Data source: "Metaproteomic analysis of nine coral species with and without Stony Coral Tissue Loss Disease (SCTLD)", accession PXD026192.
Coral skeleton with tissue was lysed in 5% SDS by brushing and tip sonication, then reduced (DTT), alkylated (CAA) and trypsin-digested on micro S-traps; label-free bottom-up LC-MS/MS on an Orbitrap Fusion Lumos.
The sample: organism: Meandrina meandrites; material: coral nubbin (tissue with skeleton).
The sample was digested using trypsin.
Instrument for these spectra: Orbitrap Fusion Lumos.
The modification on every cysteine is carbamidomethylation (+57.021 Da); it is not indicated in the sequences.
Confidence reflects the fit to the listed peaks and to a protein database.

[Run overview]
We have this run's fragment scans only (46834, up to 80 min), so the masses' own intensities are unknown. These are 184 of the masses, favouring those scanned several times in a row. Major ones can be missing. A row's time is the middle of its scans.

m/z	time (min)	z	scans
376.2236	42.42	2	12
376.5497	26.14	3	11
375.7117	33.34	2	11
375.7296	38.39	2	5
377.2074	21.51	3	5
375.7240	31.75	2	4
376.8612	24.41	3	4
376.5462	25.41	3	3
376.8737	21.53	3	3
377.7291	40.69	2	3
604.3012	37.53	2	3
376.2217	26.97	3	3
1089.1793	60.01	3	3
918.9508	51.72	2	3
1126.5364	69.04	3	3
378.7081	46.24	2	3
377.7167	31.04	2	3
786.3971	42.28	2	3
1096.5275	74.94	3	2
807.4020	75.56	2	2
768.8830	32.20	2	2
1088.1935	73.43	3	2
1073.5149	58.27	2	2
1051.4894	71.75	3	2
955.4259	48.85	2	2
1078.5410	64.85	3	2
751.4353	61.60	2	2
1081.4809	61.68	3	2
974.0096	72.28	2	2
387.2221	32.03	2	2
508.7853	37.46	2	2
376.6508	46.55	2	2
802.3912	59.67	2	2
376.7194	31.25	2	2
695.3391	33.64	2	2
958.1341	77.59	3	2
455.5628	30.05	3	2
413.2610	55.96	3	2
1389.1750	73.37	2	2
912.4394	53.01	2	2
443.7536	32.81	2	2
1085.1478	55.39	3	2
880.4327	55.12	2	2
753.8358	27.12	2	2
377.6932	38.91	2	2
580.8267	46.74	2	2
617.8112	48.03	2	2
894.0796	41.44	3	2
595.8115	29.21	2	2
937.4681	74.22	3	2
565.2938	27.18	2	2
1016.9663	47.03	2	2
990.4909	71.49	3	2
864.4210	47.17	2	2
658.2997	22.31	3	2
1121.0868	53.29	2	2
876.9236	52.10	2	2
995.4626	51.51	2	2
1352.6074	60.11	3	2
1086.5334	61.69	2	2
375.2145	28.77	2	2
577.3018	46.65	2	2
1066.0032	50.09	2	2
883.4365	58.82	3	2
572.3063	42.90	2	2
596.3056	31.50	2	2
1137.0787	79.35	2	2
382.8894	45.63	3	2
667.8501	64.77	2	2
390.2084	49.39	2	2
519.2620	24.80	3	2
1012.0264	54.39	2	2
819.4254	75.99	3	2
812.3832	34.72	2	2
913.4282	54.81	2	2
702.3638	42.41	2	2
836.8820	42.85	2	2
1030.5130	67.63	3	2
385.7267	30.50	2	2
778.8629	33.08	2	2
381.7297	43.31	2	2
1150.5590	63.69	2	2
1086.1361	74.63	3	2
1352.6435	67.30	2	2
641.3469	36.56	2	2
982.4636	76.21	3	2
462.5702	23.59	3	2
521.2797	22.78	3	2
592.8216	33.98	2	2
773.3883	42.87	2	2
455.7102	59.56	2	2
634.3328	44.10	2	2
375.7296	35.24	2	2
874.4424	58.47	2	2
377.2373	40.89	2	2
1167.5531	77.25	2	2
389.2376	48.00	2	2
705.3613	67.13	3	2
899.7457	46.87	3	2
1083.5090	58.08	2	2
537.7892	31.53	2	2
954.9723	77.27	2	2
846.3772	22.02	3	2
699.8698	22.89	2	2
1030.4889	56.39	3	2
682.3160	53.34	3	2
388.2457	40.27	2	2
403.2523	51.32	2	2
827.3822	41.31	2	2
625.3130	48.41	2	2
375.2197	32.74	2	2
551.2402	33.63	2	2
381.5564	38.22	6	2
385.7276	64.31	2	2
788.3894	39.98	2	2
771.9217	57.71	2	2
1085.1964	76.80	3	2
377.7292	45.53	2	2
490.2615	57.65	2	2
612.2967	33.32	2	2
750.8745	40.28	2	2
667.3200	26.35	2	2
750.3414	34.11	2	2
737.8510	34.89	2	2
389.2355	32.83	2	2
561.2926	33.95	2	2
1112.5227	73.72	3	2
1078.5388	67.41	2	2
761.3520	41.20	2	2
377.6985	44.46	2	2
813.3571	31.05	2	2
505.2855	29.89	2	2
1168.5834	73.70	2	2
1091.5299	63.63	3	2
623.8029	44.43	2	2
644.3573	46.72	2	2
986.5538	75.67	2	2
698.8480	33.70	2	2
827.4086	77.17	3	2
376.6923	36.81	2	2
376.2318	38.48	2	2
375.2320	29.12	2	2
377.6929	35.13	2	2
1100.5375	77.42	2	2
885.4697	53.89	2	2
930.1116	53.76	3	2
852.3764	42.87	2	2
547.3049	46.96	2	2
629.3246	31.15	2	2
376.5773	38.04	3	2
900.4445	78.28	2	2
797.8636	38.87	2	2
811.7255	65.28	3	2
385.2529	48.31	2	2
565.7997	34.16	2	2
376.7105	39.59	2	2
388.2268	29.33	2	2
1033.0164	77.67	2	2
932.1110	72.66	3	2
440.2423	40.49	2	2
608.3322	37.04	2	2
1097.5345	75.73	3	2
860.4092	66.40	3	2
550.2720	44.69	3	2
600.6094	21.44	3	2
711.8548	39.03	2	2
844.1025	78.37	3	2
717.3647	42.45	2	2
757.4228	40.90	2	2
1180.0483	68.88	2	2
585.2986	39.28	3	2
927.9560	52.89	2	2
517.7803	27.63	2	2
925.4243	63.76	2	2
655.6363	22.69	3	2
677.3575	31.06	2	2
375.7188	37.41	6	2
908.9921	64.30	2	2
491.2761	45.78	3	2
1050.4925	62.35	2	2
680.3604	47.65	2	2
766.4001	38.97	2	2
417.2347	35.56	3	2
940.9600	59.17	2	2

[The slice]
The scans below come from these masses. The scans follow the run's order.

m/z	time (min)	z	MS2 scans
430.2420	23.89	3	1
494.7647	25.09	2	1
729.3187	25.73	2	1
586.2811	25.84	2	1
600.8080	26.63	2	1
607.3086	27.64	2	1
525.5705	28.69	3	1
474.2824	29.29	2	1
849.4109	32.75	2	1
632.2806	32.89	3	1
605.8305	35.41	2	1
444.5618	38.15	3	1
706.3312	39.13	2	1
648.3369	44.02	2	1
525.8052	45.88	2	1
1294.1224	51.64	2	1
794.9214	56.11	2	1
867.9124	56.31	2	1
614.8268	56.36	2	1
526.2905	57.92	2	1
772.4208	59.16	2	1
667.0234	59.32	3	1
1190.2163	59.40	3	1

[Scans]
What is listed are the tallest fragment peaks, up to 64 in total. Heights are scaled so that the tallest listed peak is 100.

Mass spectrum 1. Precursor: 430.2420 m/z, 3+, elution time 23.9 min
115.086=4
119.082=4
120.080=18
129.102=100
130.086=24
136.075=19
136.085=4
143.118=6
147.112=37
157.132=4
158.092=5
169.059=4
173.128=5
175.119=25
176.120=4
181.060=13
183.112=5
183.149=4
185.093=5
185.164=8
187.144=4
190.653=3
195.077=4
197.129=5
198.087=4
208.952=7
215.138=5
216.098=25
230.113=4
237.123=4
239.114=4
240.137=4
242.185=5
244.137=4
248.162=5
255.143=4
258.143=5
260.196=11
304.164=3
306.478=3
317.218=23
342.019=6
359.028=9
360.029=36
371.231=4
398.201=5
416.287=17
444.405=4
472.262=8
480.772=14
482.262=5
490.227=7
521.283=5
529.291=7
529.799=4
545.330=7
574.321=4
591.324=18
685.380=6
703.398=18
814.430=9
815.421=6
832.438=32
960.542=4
Best candidate: SQIKEGTEVGLK
ID confidence: very high, 99%
Assigned peaks: 129.102 = y1-H2O; 130.086 = y1-NH3; 147.112 = y1; 198.087 = b2-H2O; 216.098 = b2; 242.185 = y2-H2O; 260.196 = y2; 317.218 = y3; 371.231 = internal IKE; 416.287 = y4; 472.262 = y9-NH3^2; 480.772 = y9^2; 545.330 = y5; 703.398 = y7; 814.430 = y8-H2O; 815.421 = y8-NH3; 832.438 = y8; 960.542 = y9

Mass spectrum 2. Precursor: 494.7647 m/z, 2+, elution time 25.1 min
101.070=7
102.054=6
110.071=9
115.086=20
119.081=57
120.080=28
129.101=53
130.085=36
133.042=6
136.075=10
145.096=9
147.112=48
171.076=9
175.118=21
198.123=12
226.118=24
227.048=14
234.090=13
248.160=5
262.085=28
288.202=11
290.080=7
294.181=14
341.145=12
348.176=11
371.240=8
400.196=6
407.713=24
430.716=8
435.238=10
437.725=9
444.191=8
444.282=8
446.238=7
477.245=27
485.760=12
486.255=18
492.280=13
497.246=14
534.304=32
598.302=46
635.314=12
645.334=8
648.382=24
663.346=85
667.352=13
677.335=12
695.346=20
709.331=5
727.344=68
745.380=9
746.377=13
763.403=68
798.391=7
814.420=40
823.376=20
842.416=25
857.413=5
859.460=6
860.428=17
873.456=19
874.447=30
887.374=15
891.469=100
Best candidate: PQDRPTFK
ID confidence: very high, 99%
Assigned peaks: 101.070 = immonium Q; 120.080 = immonium F; 129.101 = y1-H2O; 130.085 = y1-NH3; 147.112 = y1; 198.123 = a2; 226.118 = b2; 294.181 = y2; 341.145 = b3; 348.176 = b6^2; 400.196 = internal QDR; 437.725 = y7-NH3^2; 446.238 = y7^2; 485.760 = prec-H2O^2; 486.255 = prec-NH3^2; 492.280 = y4; 497.246 = b4; 648.382 = y5; 667.352 = a6; 677.335 = b6-H2O; 695.346 = b6; 746.377 = y6-NH3; 763.403 = y6; 814.420 = a7; 842.416 = b7; 873.456 = y7-H2O; 874.447 = y7-NH3; 891.469 = y7

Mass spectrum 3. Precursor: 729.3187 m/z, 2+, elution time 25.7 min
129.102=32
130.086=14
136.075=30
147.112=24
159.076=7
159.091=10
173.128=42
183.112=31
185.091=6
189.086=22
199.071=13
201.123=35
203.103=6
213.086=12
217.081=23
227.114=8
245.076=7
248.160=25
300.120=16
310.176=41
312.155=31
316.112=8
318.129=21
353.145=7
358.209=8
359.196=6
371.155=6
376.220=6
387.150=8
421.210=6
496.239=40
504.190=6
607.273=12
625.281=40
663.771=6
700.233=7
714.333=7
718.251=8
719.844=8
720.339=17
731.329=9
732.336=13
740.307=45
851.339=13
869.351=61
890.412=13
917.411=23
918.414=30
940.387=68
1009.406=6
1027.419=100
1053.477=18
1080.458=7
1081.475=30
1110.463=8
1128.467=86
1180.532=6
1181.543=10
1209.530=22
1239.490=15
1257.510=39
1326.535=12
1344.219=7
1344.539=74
Best candidate: ISETSAEDEGEYK
ID confidence: very high, 99%
Assigned peaks: 129.102 = y1-H2O; 130.086 = y1-NH3; 136.075 = immonium Y; 147.112 = y1; 159.076 = internal SA; 173.128 = a2; 183.112 = b2-H2O; 189.086 = internal TS; 199.071 = internal SE-H2O; 201.123 = b2; 217.081 = internal SE; 245.076 = internal ED; 300.120 = internal SET-H2O; 310.176 = y2; 312.155 = b3-H2O; 316.112 = internal AED; 318.129 = internal SET; 421.210 = y3-H2O; 496.239 = y4; 607.273 = y5-H2O; 625.281 = y5; 663.771 = y12-H2O^2; 740.307 = y6; 851.339 = y7-H2O; 869.351 = y7; 940.387 = y8; 1009.406 = y9-H2O; 1027.419 = y9; 1110.463 = y10-H2O; 1128.467 = y10; 1239.490 = y11-H2O; 1257.510 = y11; 1326.535 = y12-H2O; 1344.539 = y12

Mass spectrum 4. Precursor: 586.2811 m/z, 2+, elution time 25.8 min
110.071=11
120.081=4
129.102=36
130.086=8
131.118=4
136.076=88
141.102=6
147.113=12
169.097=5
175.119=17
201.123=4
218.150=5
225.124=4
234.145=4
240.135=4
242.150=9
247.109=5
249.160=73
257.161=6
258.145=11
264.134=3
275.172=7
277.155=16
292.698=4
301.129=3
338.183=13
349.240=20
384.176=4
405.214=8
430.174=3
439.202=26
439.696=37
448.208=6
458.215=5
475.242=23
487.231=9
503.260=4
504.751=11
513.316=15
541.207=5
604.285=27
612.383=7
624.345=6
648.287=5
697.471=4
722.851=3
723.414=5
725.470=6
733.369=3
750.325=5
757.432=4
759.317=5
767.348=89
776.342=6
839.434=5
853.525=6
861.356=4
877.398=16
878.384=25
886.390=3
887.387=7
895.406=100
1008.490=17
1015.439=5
Best candidate: YLQYEHYR
ID confidence: very high, 99%
Assigned peaks: 110.071 = immonium H; 136.076 = immonium Y; 175.119 = y1; 242.150 = internal LQ; 249.160 = a2; 277.155 = b2; 301.129 = internal HY; 338.183 = y2; 384.176 = y5^2; 405.214 = b3; 430.174 = internal YEH; 439.202 = y6-H2O^2; 439.696 = y6-NH3^2; 448.208 = y6^2; 458.215 = y3-NH3; 475.242 = y3; 504.751 = y7^2; 604.285 = y4; 750.325 = y5-NH3; 767.348 = y5; 877.398 = y6-H2O; 878.384 = y6-NH3; 895.406 = y6; 1008.490 = y7

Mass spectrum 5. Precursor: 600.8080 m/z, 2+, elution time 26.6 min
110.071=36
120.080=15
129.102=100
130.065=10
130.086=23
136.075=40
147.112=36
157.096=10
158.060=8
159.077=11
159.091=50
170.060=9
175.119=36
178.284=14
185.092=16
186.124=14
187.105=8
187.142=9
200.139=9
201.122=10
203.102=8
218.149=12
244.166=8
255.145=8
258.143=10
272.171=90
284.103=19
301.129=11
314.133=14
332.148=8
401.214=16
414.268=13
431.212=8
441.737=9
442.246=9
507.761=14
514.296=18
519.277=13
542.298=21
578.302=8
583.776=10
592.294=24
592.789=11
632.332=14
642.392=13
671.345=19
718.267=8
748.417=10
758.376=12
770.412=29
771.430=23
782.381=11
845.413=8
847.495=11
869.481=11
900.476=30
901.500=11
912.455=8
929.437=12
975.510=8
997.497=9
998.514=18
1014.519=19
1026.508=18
Best candidate: WNEEKLEPR
ID confidence: high, 90%
Assigned peaks: 159.091 = immonium W; 175.119 = y1; 255.145 = y2-NH3; 272.171 = y2; 284.103 = b2-NH3; 301.129 = b2; 401.214 = y3; 441.737 = y7-H2O^2; 507.761 = y8^2; 514.296 = y4; 592.294 = prec-NH3^2; 642.392 = y5; 771.430 = y6; 782.381 = b6-H2O; 900.476 = y7; 929.437 = b7; 997.497 = y8-NH3; 1014.519 = y8

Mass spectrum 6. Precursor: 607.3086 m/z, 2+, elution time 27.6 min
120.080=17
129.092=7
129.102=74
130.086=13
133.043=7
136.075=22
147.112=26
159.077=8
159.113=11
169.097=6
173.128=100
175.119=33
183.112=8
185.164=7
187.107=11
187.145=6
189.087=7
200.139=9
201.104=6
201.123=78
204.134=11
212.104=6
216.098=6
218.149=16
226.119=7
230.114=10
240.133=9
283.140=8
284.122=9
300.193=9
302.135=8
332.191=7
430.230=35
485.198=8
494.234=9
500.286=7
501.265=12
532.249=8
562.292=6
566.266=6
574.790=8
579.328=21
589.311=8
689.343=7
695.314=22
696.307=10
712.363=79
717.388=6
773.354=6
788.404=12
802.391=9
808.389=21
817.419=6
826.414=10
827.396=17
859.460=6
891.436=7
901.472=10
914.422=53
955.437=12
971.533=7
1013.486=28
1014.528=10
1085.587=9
Best candidate: SLVSDPNAPN(+0.98)AK
ID confidence: high, 95%
Assigned peaks: 129.102 = y1-H2O; 130.086 = y1-NH3; 147.112 = y1; 159.113 = internal VS-CO; 169.097 = internal AP; 173.128 = a2; 183.112 = b2-H2O; 187.107 = internal VS; 200.139 = y2-H2O; 201.123 = b2; 212.104 = internal PN; 218.149 = y2; 283.140 = internal PNA; 284.122 = internal APN(+0.98); 300.193 = b3; 302.135 = internal VSD; 430.230 = y4; 501.265 = y5; 712.363 = y7; 827.396 = y8; 914.422 = y9; 1013.486 = y10

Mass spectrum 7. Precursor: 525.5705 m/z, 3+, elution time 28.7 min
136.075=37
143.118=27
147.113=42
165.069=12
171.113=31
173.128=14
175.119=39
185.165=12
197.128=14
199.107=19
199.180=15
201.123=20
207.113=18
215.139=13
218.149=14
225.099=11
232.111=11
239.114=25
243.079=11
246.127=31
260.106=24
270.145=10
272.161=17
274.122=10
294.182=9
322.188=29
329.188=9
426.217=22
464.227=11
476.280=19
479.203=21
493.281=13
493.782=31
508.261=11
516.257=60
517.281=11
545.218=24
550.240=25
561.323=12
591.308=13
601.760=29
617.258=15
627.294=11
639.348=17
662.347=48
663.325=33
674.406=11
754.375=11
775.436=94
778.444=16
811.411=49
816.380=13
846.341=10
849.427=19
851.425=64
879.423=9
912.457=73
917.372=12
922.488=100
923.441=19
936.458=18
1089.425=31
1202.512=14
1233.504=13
Best candidate: VCILGDASHCDEAK
ID confidence: very high, 99%
Assigned peaks: 147.113 = y1; 201.123 = y2-NH3; 218.149 = y2; 232.111 = a2; 260.106 = b2; 545.218 = y10^2; 601.760 = y11^2; 846.341 = y7; 917.372 = y8; 1089.425 = y10; 1202.512 = y11

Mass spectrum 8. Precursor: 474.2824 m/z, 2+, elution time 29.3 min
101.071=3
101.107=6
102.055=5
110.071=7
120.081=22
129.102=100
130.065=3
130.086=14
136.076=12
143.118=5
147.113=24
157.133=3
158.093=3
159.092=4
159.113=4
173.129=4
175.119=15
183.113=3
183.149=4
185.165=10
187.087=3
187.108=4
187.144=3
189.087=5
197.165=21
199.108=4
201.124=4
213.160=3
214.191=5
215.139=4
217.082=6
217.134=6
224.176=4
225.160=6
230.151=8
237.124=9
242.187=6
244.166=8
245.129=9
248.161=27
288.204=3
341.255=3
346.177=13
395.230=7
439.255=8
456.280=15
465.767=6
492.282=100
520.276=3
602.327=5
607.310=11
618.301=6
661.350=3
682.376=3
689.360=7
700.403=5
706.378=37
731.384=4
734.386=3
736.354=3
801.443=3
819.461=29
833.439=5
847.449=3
Best candidate: KIVDPFTK
ID confidence: very high, 99%
Assigned peaks: 101.107 = a1; 120.081 = immonium F; 129.102 = y1-H2O; 130.086 = y1-NH3; 147.113 = y1; 185.165 = internal IV-CO; 213.160 = internal IV; 214.191 = a2; 217.134 = internal PF-CO; 224.176 = b2-H2O; 225.160 = b2-NH3; 230.151 = y2-H2O; 242.187 = b2; 245.129 = internal PF; 248.161 = y2; 341.255 = b3; 346.177 = internal PFT; 395.230 = y3; 439.255 = b4-NH3; 456.280 = b4; 465.767 = prec-NH3^2; 492.282 = y4; 607.310 = y5; 700.403 = b6; 706.378 = y6; 819.461 = y7

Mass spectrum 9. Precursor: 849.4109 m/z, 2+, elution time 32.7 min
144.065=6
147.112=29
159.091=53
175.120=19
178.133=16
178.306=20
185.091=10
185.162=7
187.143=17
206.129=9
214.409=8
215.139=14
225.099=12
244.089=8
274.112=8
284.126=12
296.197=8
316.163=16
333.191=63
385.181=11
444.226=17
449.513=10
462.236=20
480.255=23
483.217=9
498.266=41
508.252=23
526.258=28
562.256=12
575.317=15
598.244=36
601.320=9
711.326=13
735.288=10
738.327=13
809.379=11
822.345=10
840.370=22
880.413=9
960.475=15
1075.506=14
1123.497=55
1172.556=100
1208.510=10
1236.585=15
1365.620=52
Best candidate: LTSSHPN(+0.98)AAQDIEWK
ID confidence: very high, 99%
Assigned peaks: 147.112 = y1; 159.091 = immonium W; 187.143 = a2; 215.139 = b2; 225.099 = internal SH; 316.163 = y2-NH3; 333.191 = y2; 444.226 = y3-H2O; 462.236 = y3; 483.217 = internal PN(+0.98)AAQ; 498.266 = a5; 508.252 = b5-H2O; 526.258 = b5; 562.256 = b11^2; 575.317 = y4; 598.244 = internal PN(+0.98)AAQD; 809.379 = b8; 880.413 = b9; 960.475 = y8; 1075.506 = y9; 1123.497 = b11; 1172.556 = y10; 1236.585 = b12; 1365.620 = b13

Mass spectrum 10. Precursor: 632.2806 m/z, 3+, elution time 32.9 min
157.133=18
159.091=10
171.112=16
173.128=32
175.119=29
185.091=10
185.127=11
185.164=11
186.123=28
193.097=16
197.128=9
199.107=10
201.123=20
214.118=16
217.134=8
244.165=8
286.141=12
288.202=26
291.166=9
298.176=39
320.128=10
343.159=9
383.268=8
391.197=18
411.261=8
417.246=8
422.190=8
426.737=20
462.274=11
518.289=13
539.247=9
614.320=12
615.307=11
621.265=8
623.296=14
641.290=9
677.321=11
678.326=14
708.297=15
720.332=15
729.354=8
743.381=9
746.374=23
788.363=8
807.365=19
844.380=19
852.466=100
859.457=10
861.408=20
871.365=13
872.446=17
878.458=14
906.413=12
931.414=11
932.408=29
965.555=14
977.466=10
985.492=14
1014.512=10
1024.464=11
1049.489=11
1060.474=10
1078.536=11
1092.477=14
Best candidate: GYKPM(+15.99)DYYDNNTELR
ID confidence: very high, 98%
Assigned peaks: 175.119 = y1; 193.097 = a2; 288.202 = y2; 417.246 = y3; 518.289 = y4; 614.320 = y5-H2O; 615.307 = y5-NH3; 708.297 = b6; 729.354 = y6-NH3; 746.374 = y6; 807.365 = b7-CH4SO; 844.380 = y7-NH3; 861.408 = y7; 871.365 = b7; 1024.464 = y8

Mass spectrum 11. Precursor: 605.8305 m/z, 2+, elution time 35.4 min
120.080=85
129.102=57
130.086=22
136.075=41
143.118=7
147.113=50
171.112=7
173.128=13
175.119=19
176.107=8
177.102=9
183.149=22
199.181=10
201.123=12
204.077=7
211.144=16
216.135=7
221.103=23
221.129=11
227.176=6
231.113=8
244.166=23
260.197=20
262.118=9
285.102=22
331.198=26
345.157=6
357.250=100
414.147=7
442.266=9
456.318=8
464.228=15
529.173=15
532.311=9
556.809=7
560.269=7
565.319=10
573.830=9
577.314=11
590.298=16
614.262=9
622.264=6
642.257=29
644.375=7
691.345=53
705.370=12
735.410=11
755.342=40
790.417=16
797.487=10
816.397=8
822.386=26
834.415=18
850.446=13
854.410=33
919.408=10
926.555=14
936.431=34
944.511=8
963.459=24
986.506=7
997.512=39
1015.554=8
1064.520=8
Best candidate: M(+15.99)HEDILVPLK
ID confidence: very high, 99%
Assigned peaks: 129.102 = y1-H2O; 130.086 = y1-NH3; 147.113 = y1; 221.103 = b2-CH4SO; 260.197 = y2; 285.102 = b2; 357.250 = y3; 414.147 = b3; 456.318 = y4; 529.173 = b4; 532.311 = y9^2; 573.830 = prec-CH4SO^2; 614.262 = a5; 642.257 = b5; 691.345 = b6-CH4SO; 755.342 = b6; 854.410 = b7; 926.555 = y8

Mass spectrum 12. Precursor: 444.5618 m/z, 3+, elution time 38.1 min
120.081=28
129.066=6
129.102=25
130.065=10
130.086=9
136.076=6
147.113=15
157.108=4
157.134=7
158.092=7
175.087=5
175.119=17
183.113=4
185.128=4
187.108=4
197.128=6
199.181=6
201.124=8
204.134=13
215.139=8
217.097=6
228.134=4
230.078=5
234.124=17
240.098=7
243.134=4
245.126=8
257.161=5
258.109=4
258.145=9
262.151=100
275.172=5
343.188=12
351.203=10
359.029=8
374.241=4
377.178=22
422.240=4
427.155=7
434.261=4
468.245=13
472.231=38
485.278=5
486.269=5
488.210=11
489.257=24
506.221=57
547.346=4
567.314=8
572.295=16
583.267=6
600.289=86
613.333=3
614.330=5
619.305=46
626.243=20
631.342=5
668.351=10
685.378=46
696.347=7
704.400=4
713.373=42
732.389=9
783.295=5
Best candidate: EIEDLLLEDSR
ID confidence: very high, 99%
Assigned peaks: 157.108 = y1-H2O; 158.092 = y1-NH3; 175.119 = y1; 215.139 = a2; 243.134 = b2; 245.126 = y2-NH3; 262.151 = y2; 377.178 = y3; 488.210 = y4-H2O; 506.221 = y4; 572.295 = a5; 600.289 = b5; 619.305 = y5; 685.378 = a6; 713.373 = b6; 732.389 = y6

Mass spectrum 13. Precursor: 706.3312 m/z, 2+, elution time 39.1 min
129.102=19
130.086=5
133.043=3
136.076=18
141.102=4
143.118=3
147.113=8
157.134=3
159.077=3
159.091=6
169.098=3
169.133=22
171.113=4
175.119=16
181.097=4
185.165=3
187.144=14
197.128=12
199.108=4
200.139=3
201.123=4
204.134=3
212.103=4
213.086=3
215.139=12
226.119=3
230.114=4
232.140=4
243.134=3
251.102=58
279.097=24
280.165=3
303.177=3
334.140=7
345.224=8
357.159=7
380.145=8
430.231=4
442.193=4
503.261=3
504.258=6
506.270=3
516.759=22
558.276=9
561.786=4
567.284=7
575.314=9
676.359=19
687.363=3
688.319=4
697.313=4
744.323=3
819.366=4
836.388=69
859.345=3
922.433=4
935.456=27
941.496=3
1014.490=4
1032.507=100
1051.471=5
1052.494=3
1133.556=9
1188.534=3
Best candidate: DYTPVCTTELGR
ID confidence: very high, 99%
Assigned peaks: 133.043 = immonium C(cam); 136.076 = immonium Y; 143.118 = internal LG-CO; 169.133 = internal PV-CO; 171.113 = internal LG; 175.119 = y1; 181.097 = internal TP-H2O; 197.128 = internal PV; 199.108 = internal TP; 215.139 = internal EL-CO; 232.140 = y2; 243.134 = internal EL; 251.102 = a2; 279.097 = b2; 345.224 = y3; 357.159 = internal PVC; 380.145 = b3; 516.759 = y9^2; 558.276 = y10-H2O^2; 567.284 = y10^2; 575.314 = y5; 676.359 = y6; 819.366 = y7-NH3; 836.388 = y7; 935.456 = y8; 1014.490 = y9-H2O; 1032.507 = y9; 1133.556 = y10

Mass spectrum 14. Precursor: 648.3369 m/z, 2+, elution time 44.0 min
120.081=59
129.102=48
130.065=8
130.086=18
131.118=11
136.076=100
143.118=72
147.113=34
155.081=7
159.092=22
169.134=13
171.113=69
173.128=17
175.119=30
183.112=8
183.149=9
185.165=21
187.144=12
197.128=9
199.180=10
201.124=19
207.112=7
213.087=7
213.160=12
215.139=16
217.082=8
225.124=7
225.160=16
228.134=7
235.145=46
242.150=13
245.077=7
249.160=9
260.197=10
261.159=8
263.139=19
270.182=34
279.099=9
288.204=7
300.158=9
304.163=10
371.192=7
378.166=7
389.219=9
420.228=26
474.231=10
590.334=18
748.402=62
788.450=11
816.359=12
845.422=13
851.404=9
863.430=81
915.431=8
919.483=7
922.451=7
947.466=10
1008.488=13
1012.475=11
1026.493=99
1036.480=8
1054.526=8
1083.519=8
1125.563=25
Best candidate: GIVYDTGGLCIK
ID confidence: very high, 99%
Assigned peaks: 129.102 = y1-H2O; 130.086 = y1-NH3; 136.076 = immonium Y; 143.118 = a2; 147.113 = y1; 171.113 = b2; 185.165 = internal IV-CO; 213.160 = internal IV; 217.082 = internal DT; 228.134 = internal GGL; 235.145 = internal VY-CO; 260.197 = y2; 263.139 = internal VY; 270.182 = b3; 279.099 = internal YD; 378.166 = internal VYD; 420.228 = y3; 590.334 = y5; 748.402 = y7; 845.422 = y8-H2O; 863.430 = y8; 1008.488 = y9-H2O; 1026.493 = y9; 1036.480 = b10; 1125.563 = y10

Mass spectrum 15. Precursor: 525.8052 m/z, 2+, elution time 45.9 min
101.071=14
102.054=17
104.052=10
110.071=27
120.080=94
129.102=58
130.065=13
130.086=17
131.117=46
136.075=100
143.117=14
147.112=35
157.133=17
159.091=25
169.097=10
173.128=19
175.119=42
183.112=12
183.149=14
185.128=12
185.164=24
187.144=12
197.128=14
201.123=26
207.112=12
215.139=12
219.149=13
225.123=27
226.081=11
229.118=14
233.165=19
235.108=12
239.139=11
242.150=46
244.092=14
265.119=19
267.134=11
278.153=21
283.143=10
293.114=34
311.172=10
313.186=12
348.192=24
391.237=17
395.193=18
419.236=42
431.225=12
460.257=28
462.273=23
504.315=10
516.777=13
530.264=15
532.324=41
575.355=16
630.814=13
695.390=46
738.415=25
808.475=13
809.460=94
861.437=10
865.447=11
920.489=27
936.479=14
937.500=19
Best candidate: LQAYLALMK
ID confidence: very high, 99%
Assigned peaks: 101.071 = immonium Q; 104.052 = immonium M; 129.102 = y1-H2O; 130.086 = y1-NH3; 136.075 = immonium Y; 147.112 = y1; 225.123 = b2-NH3; 242.150 = b2; 278.153 = y2; 313.186 = b3; 348.192 = internal AYL; 391.237 = y3; 462.273 = y4; 575.355 = y5; 738.415 = y6; 809.460 = y7; 920.489 = y8-NH3

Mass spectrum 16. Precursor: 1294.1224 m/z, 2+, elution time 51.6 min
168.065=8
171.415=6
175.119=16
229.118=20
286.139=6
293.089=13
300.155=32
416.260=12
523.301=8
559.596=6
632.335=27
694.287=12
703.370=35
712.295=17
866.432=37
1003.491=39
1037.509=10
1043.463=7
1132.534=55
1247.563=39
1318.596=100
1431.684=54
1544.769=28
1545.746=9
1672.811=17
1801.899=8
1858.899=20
Best candidate: no confident match

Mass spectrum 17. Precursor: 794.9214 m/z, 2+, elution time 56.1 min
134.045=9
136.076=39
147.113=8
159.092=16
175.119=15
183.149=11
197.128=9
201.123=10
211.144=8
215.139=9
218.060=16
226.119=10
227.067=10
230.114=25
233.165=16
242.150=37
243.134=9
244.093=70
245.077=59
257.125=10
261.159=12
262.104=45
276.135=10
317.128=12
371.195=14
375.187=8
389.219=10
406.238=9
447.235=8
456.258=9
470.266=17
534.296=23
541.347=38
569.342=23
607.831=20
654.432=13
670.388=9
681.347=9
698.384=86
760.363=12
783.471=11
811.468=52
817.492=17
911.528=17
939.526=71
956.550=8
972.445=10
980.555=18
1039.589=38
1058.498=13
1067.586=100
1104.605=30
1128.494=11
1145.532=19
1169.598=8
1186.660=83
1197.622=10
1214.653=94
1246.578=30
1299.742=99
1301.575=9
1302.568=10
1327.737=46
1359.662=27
Best candidate: LRDALELQQFIQD
ID confidence: very high, 99%
Assigned peaks: 134.045 = y1; 215.139 = internal LE-CO; 233.165 = internal FI-CO; 242.150 = internal LQ; 243.134 = internal LE; 244.093 = y2-H2O; 245.077 = y2-NH3; 257.125 = internal QQ; 261.159 = internal FI; 262.104 = y2; 276.135 = internal QF; 371.195 = internal ELQ; 375.187 = y3; 389.219 = internal QFI; 406.238 = b7^2; 456.258 = b4; 470.266 = b8^2; 534.296 = b9^2; 541.347 = a5; 569.342 = b5; 607.831 = b10^2; 670.388 = a6; 698.384 = b6; 760.363 = y6-H2O; 783.471 = a7; 811.468 = b7; 911.528 = a8; 939.526 = b8; 1039.589 = a9; 1067.586 = b9; 1186.660 = a10; 1197.622 = b10-NH3; 1214.653 = b10; 1299.742 = a11; 1327.737 = b11

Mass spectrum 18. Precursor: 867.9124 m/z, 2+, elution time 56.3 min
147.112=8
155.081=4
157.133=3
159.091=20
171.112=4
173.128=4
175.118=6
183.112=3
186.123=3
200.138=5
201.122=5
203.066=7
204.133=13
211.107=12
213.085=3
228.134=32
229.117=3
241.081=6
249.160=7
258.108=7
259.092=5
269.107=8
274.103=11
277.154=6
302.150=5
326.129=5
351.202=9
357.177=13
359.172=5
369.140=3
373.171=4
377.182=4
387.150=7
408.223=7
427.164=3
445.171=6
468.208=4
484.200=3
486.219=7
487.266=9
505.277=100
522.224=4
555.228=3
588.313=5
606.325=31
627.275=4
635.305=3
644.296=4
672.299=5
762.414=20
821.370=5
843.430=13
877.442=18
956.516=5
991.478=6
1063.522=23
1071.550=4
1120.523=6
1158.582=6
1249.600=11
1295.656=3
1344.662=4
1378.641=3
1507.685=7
Best candidate: LQDEWWDGVTPGFGK
ID confidence: high, 95%
Assigned peaks: 147.112 = y1; 155.081 = internal PG; 159.091 = immonium W; 173.128 = internal VT-CO; 183.112 = internal VT-H2O; 186.123 = y2-H2O; 201.122 = internal VT; 204.133 = y2; 302.150 = internal PGF; 351.202 = y3; 357.177 = b3; 359.172 = internal PGFG; 373.171 = internal DGVT; 408.223 = y4; 468.208 = b4-H2O; 486.219 = b4; 505.277 = y5; 588.313 = y6-H2O; 606.325 = y6; 672.299 = b5; 762.414 = y8; 877.442 = y9; 1063.522 = y10; 1249.600 = y11; 1378.641 = y12

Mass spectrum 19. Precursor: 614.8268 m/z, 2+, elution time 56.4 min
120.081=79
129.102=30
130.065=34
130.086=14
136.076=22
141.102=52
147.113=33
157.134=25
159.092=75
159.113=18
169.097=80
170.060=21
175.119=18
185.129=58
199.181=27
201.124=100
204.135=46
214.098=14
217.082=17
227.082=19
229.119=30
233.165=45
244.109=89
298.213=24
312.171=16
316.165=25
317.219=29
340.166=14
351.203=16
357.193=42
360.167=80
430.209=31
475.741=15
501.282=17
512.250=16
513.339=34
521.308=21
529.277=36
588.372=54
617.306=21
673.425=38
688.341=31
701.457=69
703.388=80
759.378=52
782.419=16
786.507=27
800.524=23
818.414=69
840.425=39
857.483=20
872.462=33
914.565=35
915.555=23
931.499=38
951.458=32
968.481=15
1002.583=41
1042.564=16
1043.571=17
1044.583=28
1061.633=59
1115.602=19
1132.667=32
Best candidate: WGLLAAGTVHGF
ID confidence: very high, 99%
Assigned peaks: 120.081 = immonium F; 159.092 = immonium W; 244.109 = b2; 298.213 = internal LLA; 357.193 = b3; 360.167 = y3; 617.306 = y6; 688.341 = y7; 759.378 = y8; 872.462 = y9; 1042.564 = y11; 1043.571 = y11 iso1

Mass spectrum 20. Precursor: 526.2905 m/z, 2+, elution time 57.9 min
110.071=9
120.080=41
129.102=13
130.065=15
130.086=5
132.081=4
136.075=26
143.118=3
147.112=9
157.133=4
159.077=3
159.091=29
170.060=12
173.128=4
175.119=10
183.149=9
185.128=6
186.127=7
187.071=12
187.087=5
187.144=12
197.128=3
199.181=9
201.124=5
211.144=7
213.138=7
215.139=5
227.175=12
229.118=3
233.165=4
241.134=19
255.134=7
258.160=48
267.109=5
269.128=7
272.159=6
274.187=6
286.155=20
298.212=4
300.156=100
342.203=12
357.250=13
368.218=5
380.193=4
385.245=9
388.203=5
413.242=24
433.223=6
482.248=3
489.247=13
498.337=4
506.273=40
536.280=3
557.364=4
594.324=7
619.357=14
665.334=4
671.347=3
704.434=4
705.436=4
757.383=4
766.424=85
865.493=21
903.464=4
Best candidate: WVFIPSFR
ID confidence: high, 85%
Not ruled out: none of these (very low, 15%)
Assigned peaks: 120.080 = immonium F; 159.091 = immonium W; 175.119 = y1; 183.149 = internal IP-CO; 211.144 = internal IP; 258.160 = a2; 286.155 = b2; 433.223 = b3; 489.247 = y4-NH3; 506.273 = y4; 619.357 = y5; 766.424 = y6; 865.493 = y7

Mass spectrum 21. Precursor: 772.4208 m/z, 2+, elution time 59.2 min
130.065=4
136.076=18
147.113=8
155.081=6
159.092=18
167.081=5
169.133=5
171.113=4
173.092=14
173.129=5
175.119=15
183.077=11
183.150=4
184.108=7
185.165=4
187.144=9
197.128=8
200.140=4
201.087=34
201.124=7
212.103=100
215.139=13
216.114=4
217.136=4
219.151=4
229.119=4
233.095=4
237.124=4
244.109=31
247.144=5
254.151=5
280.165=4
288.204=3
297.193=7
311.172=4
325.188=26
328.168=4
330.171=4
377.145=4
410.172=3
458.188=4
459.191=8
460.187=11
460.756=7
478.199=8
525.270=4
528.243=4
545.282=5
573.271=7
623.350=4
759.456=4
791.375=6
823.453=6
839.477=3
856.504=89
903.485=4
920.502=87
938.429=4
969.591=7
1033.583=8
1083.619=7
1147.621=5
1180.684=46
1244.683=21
Best candidate: EAVPNIPFQM(+15.99)LLR
ID confidence: very high, 99%
Assigned peaks: 173.092 = a2; 175.119 = y1; 183.077 = b2-H2O; 201.087 = b2; 288.204 = y2; 311.172 = internal VPN; 325.188 = internal PNI; 460.756 = y7^2; 759.456 = y6-CH4SO; 823.453 = y6; 856.504 = y7-CH4SO; 903.485 = y7-NH3; 920.502 = y7; 969.591 = y8-CH4SO; 1033.583 = y8; 1147.621 = y9; 1180.684 = y10-CH4SO; 1244.683 = y10

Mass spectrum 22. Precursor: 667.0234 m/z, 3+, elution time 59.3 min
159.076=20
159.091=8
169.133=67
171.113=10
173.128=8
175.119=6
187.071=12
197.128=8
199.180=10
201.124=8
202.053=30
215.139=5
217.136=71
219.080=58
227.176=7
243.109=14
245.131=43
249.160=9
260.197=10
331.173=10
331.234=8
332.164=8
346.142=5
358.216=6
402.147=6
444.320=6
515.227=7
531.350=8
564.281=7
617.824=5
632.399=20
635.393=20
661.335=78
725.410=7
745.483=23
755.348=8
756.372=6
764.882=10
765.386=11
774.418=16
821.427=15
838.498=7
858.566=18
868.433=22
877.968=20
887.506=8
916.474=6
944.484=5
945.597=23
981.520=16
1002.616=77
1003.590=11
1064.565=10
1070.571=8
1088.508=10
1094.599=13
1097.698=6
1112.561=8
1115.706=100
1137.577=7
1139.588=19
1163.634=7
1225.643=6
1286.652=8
Best candidate: LMLLNQFHDILPGSCIK
ID confidence: very high, 99%
Assigned peaks: 217.136 = a2; 245.131 = b2; 260.197 = y2; 331.173 = y6^2; 358.216 = b3; 402.147 = internal PGSC; 515.227 = internal PGSCI; 564.281 = y5; 661.335 = y6; 756.372 = y13-NH3^2; 764.882 = y13^2; 765.386 = y13^2 iso1; 774.418 = y7; 821.427 = y14^2; 877.968 = y15^2; 887.506 = y8; 1112.561 = b9; 1139.588 = y10; 1225.643 = b10; 1286.652 = y11

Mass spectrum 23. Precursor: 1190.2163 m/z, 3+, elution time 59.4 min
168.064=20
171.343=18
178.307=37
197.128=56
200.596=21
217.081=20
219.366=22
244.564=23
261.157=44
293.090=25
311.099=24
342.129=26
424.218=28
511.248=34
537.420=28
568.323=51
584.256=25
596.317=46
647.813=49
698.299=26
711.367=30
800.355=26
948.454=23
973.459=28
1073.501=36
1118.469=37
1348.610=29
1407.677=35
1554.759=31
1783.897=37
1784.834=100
Best candidate: no peptide assigned

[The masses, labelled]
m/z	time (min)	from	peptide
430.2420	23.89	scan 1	SQIKEGTEVGLK
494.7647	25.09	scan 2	PQDRPTFK
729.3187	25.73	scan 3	ISETSAEDEGEYK
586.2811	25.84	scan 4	YLQYEHYR
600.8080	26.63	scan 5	WNEEKLEPR
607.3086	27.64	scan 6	SLVSDPNAPN(+0.98)AK
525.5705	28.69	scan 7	VCILGDASHCDEAK
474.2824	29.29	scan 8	KIVDPFTK
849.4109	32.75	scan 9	LTSSHPN(+0.98)AAQDIEWK
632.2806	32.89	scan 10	GYKPM(+15.99)DYYDNNTELR
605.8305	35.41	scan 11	M(+15.99)HEDILVPLK
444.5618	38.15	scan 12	EIEDLLLEDSR
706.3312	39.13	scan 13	DYTPVCTTELGR
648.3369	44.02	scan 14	GIVYDTGGLCIK
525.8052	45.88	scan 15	LQAYLALMK
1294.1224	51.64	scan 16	not assigned
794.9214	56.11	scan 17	LRDALELQQFIQD
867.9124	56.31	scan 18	LQDEWWDGVTPGFGK
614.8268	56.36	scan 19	WGLLAAGTVHGF
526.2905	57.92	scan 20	WVFIPSFR
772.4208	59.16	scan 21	EAVPNIPFQM(+15.99)LLR
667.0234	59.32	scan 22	LMLLNQFHDILPGSCIK
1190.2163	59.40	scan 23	not assigned